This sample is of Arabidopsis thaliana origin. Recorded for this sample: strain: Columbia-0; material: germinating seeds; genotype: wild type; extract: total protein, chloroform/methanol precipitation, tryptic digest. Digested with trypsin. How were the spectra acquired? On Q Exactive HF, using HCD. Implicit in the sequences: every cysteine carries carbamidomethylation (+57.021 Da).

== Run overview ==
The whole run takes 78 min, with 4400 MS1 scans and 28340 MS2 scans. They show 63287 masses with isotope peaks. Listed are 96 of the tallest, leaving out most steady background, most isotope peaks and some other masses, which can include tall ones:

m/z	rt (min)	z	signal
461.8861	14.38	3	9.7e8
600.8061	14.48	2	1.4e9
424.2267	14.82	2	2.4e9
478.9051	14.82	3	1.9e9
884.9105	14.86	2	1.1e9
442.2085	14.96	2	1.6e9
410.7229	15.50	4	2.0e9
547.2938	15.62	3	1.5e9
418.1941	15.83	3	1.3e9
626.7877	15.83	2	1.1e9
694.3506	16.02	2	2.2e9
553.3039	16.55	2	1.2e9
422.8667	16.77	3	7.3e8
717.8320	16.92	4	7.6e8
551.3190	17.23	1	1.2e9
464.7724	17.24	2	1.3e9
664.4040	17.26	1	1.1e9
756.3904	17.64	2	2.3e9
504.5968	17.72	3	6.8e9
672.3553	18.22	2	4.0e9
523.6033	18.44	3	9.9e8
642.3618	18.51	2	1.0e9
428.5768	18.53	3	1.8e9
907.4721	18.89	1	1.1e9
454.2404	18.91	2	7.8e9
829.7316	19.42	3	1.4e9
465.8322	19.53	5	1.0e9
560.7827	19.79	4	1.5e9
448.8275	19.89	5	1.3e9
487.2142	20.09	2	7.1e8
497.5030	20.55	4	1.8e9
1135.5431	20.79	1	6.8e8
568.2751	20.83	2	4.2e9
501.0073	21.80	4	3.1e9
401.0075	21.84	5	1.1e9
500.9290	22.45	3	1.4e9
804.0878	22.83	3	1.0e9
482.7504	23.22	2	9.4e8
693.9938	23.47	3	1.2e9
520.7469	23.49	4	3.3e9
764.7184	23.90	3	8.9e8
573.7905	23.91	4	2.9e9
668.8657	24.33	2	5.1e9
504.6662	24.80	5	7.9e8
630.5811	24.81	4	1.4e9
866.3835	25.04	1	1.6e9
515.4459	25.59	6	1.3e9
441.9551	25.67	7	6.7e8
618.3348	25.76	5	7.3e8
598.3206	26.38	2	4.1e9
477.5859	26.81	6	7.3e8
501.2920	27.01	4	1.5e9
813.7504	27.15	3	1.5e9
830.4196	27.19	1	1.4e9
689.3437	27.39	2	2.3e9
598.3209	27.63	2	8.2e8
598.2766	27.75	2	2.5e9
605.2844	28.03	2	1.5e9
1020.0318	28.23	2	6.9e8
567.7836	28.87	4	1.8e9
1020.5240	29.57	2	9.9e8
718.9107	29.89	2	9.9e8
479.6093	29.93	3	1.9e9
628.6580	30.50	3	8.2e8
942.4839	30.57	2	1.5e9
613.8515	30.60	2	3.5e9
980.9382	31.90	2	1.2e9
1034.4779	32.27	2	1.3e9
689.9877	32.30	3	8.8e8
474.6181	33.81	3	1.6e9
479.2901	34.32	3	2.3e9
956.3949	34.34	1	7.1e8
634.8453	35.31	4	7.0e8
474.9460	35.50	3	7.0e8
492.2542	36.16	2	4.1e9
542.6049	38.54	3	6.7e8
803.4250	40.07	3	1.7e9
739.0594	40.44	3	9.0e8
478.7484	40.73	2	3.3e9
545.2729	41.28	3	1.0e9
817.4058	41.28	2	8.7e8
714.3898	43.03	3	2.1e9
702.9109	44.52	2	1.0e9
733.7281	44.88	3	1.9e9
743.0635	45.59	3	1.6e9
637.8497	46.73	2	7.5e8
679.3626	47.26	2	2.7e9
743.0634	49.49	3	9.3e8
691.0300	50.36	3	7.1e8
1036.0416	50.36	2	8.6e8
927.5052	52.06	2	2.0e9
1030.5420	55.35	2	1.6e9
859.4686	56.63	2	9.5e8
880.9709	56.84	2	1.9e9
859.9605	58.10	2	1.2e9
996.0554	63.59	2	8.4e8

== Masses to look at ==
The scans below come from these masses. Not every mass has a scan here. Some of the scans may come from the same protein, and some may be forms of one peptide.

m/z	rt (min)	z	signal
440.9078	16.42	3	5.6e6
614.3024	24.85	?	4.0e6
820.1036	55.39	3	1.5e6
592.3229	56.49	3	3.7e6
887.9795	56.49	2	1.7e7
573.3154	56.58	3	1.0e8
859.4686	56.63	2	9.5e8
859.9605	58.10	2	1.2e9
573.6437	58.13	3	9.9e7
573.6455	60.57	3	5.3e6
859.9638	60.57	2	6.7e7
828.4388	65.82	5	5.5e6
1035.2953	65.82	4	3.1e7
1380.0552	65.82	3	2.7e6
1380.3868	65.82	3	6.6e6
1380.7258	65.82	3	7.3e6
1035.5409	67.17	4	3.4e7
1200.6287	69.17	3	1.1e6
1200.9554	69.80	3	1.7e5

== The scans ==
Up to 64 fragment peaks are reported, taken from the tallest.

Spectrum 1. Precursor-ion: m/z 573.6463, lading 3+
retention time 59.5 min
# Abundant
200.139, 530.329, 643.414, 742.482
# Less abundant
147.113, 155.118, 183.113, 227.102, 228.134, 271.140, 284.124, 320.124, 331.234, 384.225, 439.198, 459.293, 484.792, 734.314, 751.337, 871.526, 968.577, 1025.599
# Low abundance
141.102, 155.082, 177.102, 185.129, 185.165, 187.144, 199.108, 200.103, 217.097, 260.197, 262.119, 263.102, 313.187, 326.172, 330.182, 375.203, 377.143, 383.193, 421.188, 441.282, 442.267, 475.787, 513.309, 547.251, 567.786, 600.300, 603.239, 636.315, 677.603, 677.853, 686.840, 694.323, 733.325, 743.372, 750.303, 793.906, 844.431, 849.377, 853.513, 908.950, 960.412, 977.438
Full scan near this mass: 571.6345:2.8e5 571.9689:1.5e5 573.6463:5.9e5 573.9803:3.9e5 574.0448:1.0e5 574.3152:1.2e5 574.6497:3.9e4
Ranking:
1) NIFN[+0.9840]GFGPEVIAQALK (fairly high)
From: 12S seed storage protein CRA1 (CRA1, P15455)
Peak assignments: 200.14: a2+; 643.41: y6+; 530.33: y5+; 742.48: y7+; 228.13: b2+; 1025.60: y10+; 968.58: y9+; 227.10: int. PE; 871.53: y8+; 271.14: int. AQA; 484.79: y9++; 331.23: y3+; 147.11: y1+; 459.29: y4+; 320.12: int. FN[+0.9840]G; 284.12: int. GPE; 384.23: int. IAQA; 751.34: b7+; 734.31: b7-NH3+; 155.08: int. GP; 313.19: int. IAQ; 260.20: y2+; 326.17: int. PEV; 853.51: y8-H2O+; 977.44: b9+; 200.10: int. AQ; 199.11: int. PE-CO; 375.20: b3+; 262.12: int. GFG; 442.27: y4-NH3+; 475.79: y9-H2O++; 547.25: b5+; 263.10: int. FN[+0.9840]; 441.28: y4-H2O+; 185.13: int. IA; 383.19: int. GPEV; 733.33: b7-H2O+; 960.41: b9-NH3+; 377.14: int. N[+0.9840]GFG; 694.32: b6+

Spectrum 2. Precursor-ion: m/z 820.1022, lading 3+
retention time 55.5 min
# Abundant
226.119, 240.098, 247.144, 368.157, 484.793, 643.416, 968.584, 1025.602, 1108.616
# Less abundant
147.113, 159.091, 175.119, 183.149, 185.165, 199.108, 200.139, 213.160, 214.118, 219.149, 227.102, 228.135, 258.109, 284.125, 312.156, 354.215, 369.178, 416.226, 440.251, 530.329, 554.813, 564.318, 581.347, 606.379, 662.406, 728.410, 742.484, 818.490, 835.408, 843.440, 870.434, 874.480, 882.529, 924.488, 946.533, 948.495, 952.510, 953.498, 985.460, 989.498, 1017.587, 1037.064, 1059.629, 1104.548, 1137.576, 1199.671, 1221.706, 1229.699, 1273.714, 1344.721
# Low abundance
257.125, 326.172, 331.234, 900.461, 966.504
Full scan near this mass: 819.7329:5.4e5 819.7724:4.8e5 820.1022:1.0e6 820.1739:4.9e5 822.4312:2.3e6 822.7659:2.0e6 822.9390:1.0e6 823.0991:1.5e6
Ranking:
1) EQQPQKNIFN[+0.9840]GFGPEVIAQALK via the M+1 peak (fairly high)
From: 12S seed storage protein CRA1 (CRA1, P15455)
Peak assignments: 1025.60: y10+; 968.58: y9+; 643.42: y6+; 240.10: b2-H2O+; 368.16: b3-H2O+; 484.79: y9++; 530.33: y5+; 742.48: y7+; 1344.72: y13+; 948.50: b8-H2O+; 835.41: b7-H2O+; 354.22: int. PQK; 1229.70: y12+; 284.13: int. GPE; 147.11: y1+; 728.41: int. PQKNIF; 258.11: b2+; 966.50: b8+; 331.23: y3+; 326.17: int. PEV

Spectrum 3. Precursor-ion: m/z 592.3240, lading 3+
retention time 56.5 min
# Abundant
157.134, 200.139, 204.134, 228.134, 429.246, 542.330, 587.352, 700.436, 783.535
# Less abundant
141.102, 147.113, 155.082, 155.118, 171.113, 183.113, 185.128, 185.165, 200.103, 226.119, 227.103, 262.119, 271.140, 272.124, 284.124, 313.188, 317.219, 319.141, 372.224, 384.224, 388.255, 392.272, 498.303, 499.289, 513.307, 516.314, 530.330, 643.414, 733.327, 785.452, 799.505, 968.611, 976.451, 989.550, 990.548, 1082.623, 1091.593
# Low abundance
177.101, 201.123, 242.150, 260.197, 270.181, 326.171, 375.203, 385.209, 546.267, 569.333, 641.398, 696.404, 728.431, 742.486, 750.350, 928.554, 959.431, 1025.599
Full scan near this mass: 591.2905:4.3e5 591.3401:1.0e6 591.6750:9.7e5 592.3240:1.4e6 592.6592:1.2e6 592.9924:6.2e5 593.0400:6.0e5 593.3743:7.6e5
Ranking: not identified

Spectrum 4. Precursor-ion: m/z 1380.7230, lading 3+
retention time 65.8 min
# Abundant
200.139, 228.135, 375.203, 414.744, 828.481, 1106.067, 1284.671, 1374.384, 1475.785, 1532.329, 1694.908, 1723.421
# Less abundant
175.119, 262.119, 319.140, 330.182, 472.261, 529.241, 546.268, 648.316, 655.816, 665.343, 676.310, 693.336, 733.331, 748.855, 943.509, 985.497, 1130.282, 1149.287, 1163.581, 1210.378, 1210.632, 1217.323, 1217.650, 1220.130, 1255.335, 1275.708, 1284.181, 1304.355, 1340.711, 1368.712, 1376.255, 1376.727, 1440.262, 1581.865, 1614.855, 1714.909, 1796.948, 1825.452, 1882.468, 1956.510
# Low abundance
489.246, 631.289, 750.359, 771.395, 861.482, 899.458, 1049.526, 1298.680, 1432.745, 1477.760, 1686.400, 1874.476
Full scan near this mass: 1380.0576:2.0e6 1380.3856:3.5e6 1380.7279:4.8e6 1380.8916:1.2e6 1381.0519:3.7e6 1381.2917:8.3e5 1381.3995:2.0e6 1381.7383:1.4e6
Ranking:
1) NIFNGFGPEVIAQALKIDLQTAQQLQNQDDNRGNIVR via the M+2 peak (high)
From: 12S seed storage protein CRA1 (CRA1, P15455)
Peak assignments: 200.14: a2+; 228.14: b2+; 1723.42: y31++; 1106.07: y19++; 828.48: y7+; 1475.79: y26++; 1694.91: y30++; 414.74: y7++; 1532.33: y27++; 375.20: b3+; 1374.38: precursor-NH3+++; 943.51: y8+; 1163.58: y20++; 546.27: b5+; 472.26: y8++; 1304.36: y35+++; 1220.13: y21++; 175.12: y1+; 319.14: int. FNG; 1284.18: y22++; 1825.45: y33++; 1340.71: y23++; 1714.91: y31-NH3++; 529.24: b5-NH3+; 693.34: b6+; 1440.26: y25++; 676.31: b6-NH3+; 733.33: b7-NH3+; 1882.47: y34++; 665.34: a6+; 985.50: y17++; 1796.95: y32++; 1581.87: y28++; 262.12: int. FN; 1049.53: y18++; 899.46: y15++; 771.40: y13++; 1686.40: y30-NH3++; 750.36: b7+; 489.25: b4+

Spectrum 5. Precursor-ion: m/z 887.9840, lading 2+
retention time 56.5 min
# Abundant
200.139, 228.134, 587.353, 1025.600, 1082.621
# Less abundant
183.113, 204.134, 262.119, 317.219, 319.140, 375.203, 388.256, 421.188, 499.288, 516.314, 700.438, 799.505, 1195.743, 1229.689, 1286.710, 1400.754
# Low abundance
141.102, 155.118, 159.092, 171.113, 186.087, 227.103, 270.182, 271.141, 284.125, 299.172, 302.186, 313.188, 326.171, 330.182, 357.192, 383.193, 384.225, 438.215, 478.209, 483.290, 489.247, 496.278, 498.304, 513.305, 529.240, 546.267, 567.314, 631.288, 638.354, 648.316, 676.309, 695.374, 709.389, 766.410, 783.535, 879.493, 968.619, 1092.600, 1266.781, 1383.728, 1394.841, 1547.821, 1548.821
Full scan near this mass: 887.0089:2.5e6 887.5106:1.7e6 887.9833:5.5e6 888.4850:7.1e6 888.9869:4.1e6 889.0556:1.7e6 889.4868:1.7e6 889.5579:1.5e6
Ranking: no reliable match

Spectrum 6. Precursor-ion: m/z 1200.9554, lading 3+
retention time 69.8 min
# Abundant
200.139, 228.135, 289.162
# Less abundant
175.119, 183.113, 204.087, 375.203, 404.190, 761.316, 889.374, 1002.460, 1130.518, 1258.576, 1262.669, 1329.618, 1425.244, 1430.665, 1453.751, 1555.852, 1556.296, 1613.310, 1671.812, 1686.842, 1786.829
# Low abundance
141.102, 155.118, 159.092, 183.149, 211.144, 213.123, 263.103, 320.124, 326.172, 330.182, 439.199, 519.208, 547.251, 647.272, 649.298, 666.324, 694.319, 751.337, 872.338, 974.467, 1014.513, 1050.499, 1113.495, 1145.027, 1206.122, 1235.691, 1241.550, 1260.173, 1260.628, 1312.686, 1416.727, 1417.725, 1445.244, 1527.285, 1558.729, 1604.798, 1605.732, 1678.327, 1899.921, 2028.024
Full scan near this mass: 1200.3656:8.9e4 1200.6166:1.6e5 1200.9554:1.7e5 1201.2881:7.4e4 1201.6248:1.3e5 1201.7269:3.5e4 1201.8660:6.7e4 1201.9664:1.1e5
Ranking:
1) NIFN[+0.9840]GFGPEVIAQALKIDLQTAQQLQNQDDNR via the M+1 peak (fairly high)
From: 12S seed storage protein CRA1 (CRA1, P15455)
Peak assignments: 200.14: a2+; 228.14: b2+; 289.16: y2+; 1453.75: y26++; 761.32: y6+; 1002.46: y8+; 889.37: y7+; 1430.67: y12+; 1258.58: y10+; 1425.24: y25++; 1686.84: y30++; 1130.52: y9+; 375.20: b3+; 1329.62: y11+; 1613.31: y29++; 404.19: y3+; 1786.83: y15+; 175.12: y1+; 1671.81: y14+; 1262.67: y22++; 1206.12: y21++; 320.12: int. FN[+0.9840]G; 1899.92: y16+; 1558.73: y13+; 647.27: y5+; 1445.24: y26-NH3++; 547.25: b5+; 1604.80: y29-NH3++; 1416.73: y25-NH3++; 1527.29: y27++; 694.32: b6+; 666.32: a6+; 1678.33: y30-NH3++; 1014.51: y17++; 263.10: int. FN[+0.9840]; 1241.55: y10-NH3+; 2028.02: y17+; 1113.50: y9-NH3+; 1260.63: b12+; 326.17: int. PEV; 751.34: b7+

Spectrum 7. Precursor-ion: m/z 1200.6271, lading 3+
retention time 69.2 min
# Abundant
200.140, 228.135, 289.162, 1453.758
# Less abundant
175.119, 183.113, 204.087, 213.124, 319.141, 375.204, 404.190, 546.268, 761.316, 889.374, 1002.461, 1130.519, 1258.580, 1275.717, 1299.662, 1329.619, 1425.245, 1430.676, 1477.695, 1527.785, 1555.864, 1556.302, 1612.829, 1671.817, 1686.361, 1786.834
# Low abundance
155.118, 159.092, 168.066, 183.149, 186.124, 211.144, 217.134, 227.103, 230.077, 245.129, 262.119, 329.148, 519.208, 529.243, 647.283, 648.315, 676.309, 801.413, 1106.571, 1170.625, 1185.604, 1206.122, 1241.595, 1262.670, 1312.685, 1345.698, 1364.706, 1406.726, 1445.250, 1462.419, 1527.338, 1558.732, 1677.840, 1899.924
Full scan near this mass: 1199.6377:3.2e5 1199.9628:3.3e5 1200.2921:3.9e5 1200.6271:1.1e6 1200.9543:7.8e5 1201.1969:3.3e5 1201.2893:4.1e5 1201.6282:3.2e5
Ranking:
1) NIFNGFGPEVIAQALKIDLQTAQQLQNQDDNR via the M+1 peak (high)
From: 12S seed storage protein CRA1 (CRA1, P15455)
Peak assignments: 200.14: a2+; 228.14: b2+; 289.16: y2+; 1453.76: y26++; 761.32: y6+; 375.20: b3+; 1002.46: y8+; 889.37: y7+; 1430.68: y12+; 1425.25: y25++; 175.12: y1+; 1612.83: y29++; 404.19: y3+; 1130.52: y9+; 319.14: int. FNG; 1329.62: y11+; 1258.58: y10+; 1786.83: y15+; 1671.82: y14+; 546.27: b5+; 1686.36: y30++; 1262.67: y22++; 1206.12: y21++; 1899.92: y16+; 262.12: int. FN; 529.24: b5-NH3+; 230.08: int. DN; 1677.84: y30-NH3++; 1558.73: y13+; 227.10: int. PE; 1445.25: y26-NH3++; 647.28: y5+; 676.31: b6-NH3+; 1106.57: y19++

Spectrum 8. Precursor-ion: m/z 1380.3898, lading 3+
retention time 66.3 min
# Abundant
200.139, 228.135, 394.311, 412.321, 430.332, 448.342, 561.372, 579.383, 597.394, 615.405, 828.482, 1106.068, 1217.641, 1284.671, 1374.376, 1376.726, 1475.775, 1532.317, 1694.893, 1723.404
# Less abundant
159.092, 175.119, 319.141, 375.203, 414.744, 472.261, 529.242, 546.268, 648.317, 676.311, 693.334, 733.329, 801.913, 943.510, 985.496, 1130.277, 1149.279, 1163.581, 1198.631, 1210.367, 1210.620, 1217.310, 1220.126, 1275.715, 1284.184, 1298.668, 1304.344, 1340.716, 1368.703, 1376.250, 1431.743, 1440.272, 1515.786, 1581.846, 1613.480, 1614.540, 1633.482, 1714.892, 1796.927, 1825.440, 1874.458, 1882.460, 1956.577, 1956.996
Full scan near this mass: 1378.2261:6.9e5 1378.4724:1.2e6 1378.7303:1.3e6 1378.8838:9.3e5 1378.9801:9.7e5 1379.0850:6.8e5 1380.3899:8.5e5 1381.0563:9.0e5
Ranking:
1) NIFNGFGPEVIAQALKIDLQTAQQLQNQDDNRGNIVR via the M+1 peak (high)
From: 12S seed storage protein CRA1 (CRA1, P15455)
Peak assignments: 200.14: a2+; 1723.40: y31++; 1475.78: y26++; 228.14: b2+; 1694.89: y30++; 1106.07: y19++; 1532.32: y27++; 828.48: y7+; 1374.38: precursor-NH3+++; 414.74: y7++; 1163.58: y20++; 943.51: y8+; 375.20: b3+; 1304.34: y35+++; 1220.13: y21++; 1825.44: y33++; 546.27: b5+; 1284.18: y22++; 1340.72: y23++; 1376.25: y24++; 472.26: y8++; 1714.89: y31-NH3++; 175.12: y1+; 1882.46: y34++; 1440.27: y25++; 1581.85: y28++; 1796.93: y32++; 319.14: int. FNG; 693.33: b6+; 1431.74: y25-NH3++; 529.24: b5-NH3+; 985.50: y17++; 733.33: b7-NH3+; 676.31: b6-NH3+

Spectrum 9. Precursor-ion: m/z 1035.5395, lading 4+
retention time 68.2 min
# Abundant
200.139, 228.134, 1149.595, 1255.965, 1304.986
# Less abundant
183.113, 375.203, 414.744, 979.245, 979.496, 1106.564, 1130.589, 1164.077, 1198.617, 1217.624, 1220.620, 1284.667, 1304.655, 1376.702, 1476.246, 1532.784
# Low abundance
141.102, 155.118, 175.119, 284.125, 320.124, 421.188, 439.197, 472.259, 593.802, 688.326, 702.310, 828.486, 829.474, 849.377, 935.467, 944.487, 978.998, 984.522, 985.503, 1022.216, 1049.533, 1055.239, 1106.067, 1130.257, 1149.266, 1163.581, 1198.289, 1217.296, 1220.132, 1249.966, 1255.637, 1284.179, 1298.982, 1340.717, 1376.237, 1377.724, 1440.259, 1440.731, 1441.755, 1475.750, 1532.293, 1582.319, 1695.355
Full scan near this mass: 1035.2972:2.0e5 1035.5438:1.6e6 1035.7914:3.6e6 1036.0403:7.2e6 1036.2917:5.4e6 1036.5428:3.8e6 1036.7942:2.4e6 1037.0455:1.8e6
Ranking:
1) NIFN[+0.9840]GFGPEVIAQALKIDLQTAQQLQNQDDNRGNIVR (medium)
2) NIFNGFGPEVIAQALKIDLQTAQQLQNQDDNRGNIVR via the M+1 peak (very low)
From: 12S seed storage protein CRA1 (CRA1, P15455)
Peak assignments, assuming the first: 200.14: a2+; 228.13: b2+; 1304.99: y35+++ M+1; 1255.97: y34+++ M+1; 1130.59: y30+++ M+1; 1476.25: y26++ M+1; 1532.78: b28-NH3++; 375.20: b3+; 1198.62: y32+++ M+1; 1164.08: y20++ M+1; 1106.56: y19++ M+1; 414.74: y7++; 1304.66: y35+++; 1255.64: y34+++; 1149.27: y31+++; 1475.75: y26++; 1130.26: y30+++; 1163.58: y20++; 1106.07: y19++; 1220.13: y21++; 320.12: int. FN[+0.9840]G; 1340.72: y23++; 1532.29: y27++; 175.12: y1+; 1284.18: y22++; 985.50: y17++; 472.26: y8++; 828.49: y7+; 1376.24: y24++; 1217.30: y33+++; 1049.53: y18++; 1440.26: y25++; 593.80: y10++; 284.13: int. GPE; 1198.29: y32+++

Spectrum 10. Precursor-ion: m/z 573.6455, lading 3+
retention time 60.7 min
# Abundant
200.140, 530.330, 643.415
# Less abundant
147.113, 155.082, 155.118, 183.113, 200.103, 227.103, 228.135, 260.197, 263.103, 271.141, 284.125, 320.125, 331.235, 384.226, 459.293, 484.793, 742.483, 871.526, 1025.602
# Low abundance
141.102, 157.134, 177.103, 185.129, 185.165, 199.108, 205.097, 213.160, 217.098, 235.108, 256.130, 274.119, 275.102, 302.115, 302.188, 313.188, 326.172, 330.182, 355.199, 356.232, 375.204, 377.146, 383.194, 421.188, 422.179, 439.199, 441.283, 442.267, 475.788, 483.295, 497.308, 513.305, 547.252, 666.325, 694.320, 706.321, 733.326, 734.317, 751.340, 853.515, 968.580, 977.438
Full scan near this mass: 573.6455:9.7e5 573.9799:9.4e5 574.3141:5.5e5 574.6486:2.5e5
The same precursor as scan 1. Shared peaks include that scan's y4+, y5+, y6+, y7+, y8+, y9+, y9++ and y10+.
Ranking:
1) NIFN[+0.9840]GFGPEVIAQALK (fairly high)
From: 12S seed storage protein CRA1 (CRA1, P15455)
Peak assignments: 200.14: a2+; 530.33: y5+; 643.42: y6+; 742.48: y7+; 228.14: b2+; 227.10: int. PE; 320.13: int. FN[+0.9840]G; 271.14: int. AQA; 284.13: int. GPE; 331.24: y3+; 484.79: y9++; 147.11: y1+; 459.29: y4+; 384.23: int. IAQA; 1025.60: y10+; 263.10: int. FN[+0.9840]; 260.20: y2+; 871.53: y8+; 155.08: int. GP; 200.10: int. AQ; 313.19: int. IAQ; 968.58: y9+; 199.11: int. PE-CO; 326.17: int. PEV; 751.34: b7+; 734.32: b7-NH3+; 442.27: y4-NH3+; 177.10: int. GF-CO; 853.52: y8-H2O+; 547.25: b5+; 185.17: int. VI-CO; 475.79: y9-H2O++; 235.11: int. FN[+0.9840]-CO; 375.20: b3+; 383.19: int. GPEV; 205.10: int. GF; 441.28: y4-H2O+; 377.15: int. N[+0.9840]GFG; 185.13: int. IA; 694.32: b6+; 977.44: b9+; 157.13: int. IA-CO; 213.16: int. VI; 666.33: a6+; 513.31: y10++; 733.33: b7-H2O+

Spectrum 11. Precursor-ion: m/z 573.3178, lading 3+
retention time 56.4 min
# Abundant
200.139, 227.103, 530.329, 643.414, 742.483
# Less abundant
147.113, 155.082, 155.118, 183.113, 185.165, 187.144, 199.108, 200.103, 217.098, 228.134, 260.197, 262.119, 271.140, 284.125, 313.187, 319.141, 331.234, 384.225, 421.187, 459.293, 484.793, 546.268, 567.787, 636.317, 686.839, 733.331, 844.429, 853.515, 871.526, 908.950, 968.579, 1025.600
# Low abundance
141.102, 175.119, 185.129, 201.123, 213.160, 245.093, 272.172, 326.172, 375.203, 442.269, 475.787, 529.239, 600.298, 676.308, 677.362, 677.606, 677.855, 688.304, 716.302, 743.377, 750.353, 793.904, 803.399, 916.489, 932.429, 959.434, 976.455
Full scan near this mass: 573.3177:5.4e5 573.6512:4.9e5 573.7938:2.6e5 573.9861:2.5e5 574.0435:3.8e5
Against scan 10, this peptide measures about 0.98 Da lighter. The peaks in common include that scan's y4+, y5+, y6+, y7+, y8+, y9+, y9++ and y10+. Shifted by that mass: that scan's b5+ to 546.27, b7+ to 750.35, b9+ to 976.46.
Ranking:
1) NIFNGFGPEVIAQALK (high)
From: 12S seed storage protein CRA1 (CRA1, P15455)
Peak assignments: 200.14: a2+; 643.41: y6+; 530.33: y5+; 742.48: y7+; 227.10: int. PE; 228.13: b2+; 1025.60: y10+; 871.53: y8+; 319.14: int. FNG; 968.58: y9+; 484.79: y9++; 284.13: int. GPE; 271.14: int. AQA; 147.11: y1+; 262.12: int. FN; 331.23: y3+; 459.29: y4+; 733.33: b7-NH3+; 199.11: int. PE-CO; 384.23: int. IAQA; 155.08: int. GP; 260.20: y2+; 313.19: int. IAQ; 853.52: y8-H2O+; 546.27: b5+; 185.17: int. VI-CO; 200.10: int. AQ; 375.20: b3+; 326.17: int. PEV; 750.35: b7+; 976.46: b9+; 475.79: y9-H2O++; 442.27: y4-NH3+; 213.16: int. VI; 529.24: b5-NH3+; 959.43: b9-NH3+; 185.13: int. IA; 676.31: b6-NH3+

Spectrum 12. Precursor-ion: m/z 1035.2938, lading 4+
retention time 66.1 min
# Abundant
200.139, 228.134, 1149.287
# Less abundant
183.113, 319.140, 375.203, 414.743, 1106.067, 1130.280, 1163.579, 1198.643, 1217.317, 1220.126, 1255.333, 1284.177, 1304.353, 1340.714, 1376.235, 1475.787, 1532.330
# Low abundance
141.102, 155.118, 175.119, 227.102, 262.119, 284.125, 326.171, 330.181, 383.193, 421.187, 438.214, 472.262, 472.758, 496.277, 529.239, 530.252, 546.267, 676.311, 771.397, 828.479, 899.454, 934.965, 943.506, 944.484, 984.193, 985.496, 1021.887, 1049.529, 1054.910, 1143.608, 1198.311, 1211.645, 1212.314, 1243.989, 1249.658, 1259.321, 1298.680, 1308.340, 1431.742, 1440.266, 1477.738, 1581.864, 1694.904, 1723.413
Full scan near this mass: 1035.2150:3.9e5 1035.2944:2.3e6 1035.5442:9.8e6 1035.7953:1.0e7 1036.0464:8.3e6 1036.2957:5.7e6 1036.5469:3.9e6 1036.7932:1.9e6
Compared with scan 11, this peptide measures about 2420.21 Da heavier. Shared peaks include scan 11's b2+, b3+ and b5+. Moved by the same mass, divided by the ion's charge: that scan's y9++ to 1694.90 (y30++ here).
Ranking:
1) NIFNGFGPEVIAQALKIDLQTAQQLQNQDDNRGNIVR (high)
From: 12S seed storage protein CRA1 (CRA1, P15455)
Peak assignments: 200.14: a2+; 228.13: b2+; 1149.29: y31+++; 1475.79: y26++; 1130.28: y30+++; 1198.64: y32+++ M+1; 1217.32: y33+++; 1106.07: y19++; 1304.35: y35+++; 1220.13: y21++; 375.20: b3+; 1532.33: y27++; 414.74: y7++; 1376.24: y24++; 1163.58: y20++; 1255.33: y34+++; 319.14: int. FNG; 1284.18: y22++; 1340.71: y23++; 1440.27: y25++; 262.12: int. FN; 1198.31: y32+++; 828.48: y7+; 472.26: y8++; 1021.89: y27+++; 985.50: y17++; 984.19: y26+++; 326.17: int. PEV; 284.13: int. GPE; 175.12: y1+; 1049.53: y18++; 546.27: b5+; 383.19: int. GPEV; 934.97: y16++; 529.24: b5-NH3+; 227.10: int. PE; 1431.74: y25-NH3++; 943.51: y8+; 1723.41: y31++; 899.45: y15++; 1054.91: y28+++; 1581.86: y28++; 1694.90: y30++; 771.40: y13++; 676.31: b6-NH3+

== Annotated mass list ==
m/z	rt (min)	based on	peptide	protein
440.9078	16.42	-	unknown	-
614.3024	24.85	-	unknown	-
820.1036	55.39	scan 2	EQQPQKNIFN[+0.9840]GFGPEVIAQALK via the M+1 peak	CRA1
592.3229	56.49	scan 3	unknown	-
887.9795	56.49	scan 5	unknown	-
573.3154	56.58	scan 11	NIFNGFGPEVIAQALK	CRA1
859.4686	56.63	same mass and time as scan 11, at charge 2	NIFNGFGPEVIAQALK	CRA1
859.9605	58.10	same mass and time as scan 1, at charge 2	NIFN[+0.9840]GFGPEVIAQALK	CRA1
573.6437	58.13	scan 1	NIFN[+0.9840]GFGPEVIAQALK	CRA1
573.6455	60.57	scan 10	NIFN[+0.9840]GFGPEVIAQALK	CRA1
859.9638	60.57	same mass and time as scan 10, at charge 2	NIFN[+0.9840]GFGPEVIAQALK	CRA1
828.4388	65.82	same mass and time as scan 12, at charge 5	NIFNGFGPEVIAQALKIDLQTAQQLQNQDDNRGNIVR	CRA1
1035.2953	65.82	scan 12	NIFNGFGPEVIAQALKIDLQTAQQLQNQDDNRGNIVR	CRA1
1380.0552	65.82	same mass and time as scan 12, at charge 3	NIFNGFGPEVIAQALKIDLQTAQQLQNQDDNRGNIVR	CRA1
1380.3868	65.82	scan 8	NIFNGFGPEVIAQALKIDLQTAQQLQNQDDNRGNIVR via the M+1 peak	CRA1
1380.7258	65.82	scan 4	NIFNGFGPEVIAQALKIDLQTAQQLQNQDDNRGNIVR via the M+2 peak	CRA1
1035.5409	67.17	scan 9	NIFN[+0.9840]GFGPEVIAQALKIDLQTAQQLQNQDDNRGNIVR (modification uncertain)	CRA1
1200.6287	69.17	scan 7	NIFNGFGPEVIAQALKIDLQTAQQLQNQDDNR via the M+1 peak	CRA1
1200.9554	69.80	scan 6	NIFN[+0.9840]GFGPEVIAQALKIDLQTAQQLQNQDDNR via the M+1 peak	CRA1

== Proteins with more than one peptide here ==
- Scans 1, 2, 4, 6, 7, 8, 9, 10, 11 and 12: 4 peptides of 12S seed storage protein CRA1 (CRA1, P15455). These scans cover residues 208-250 of its 472 residues.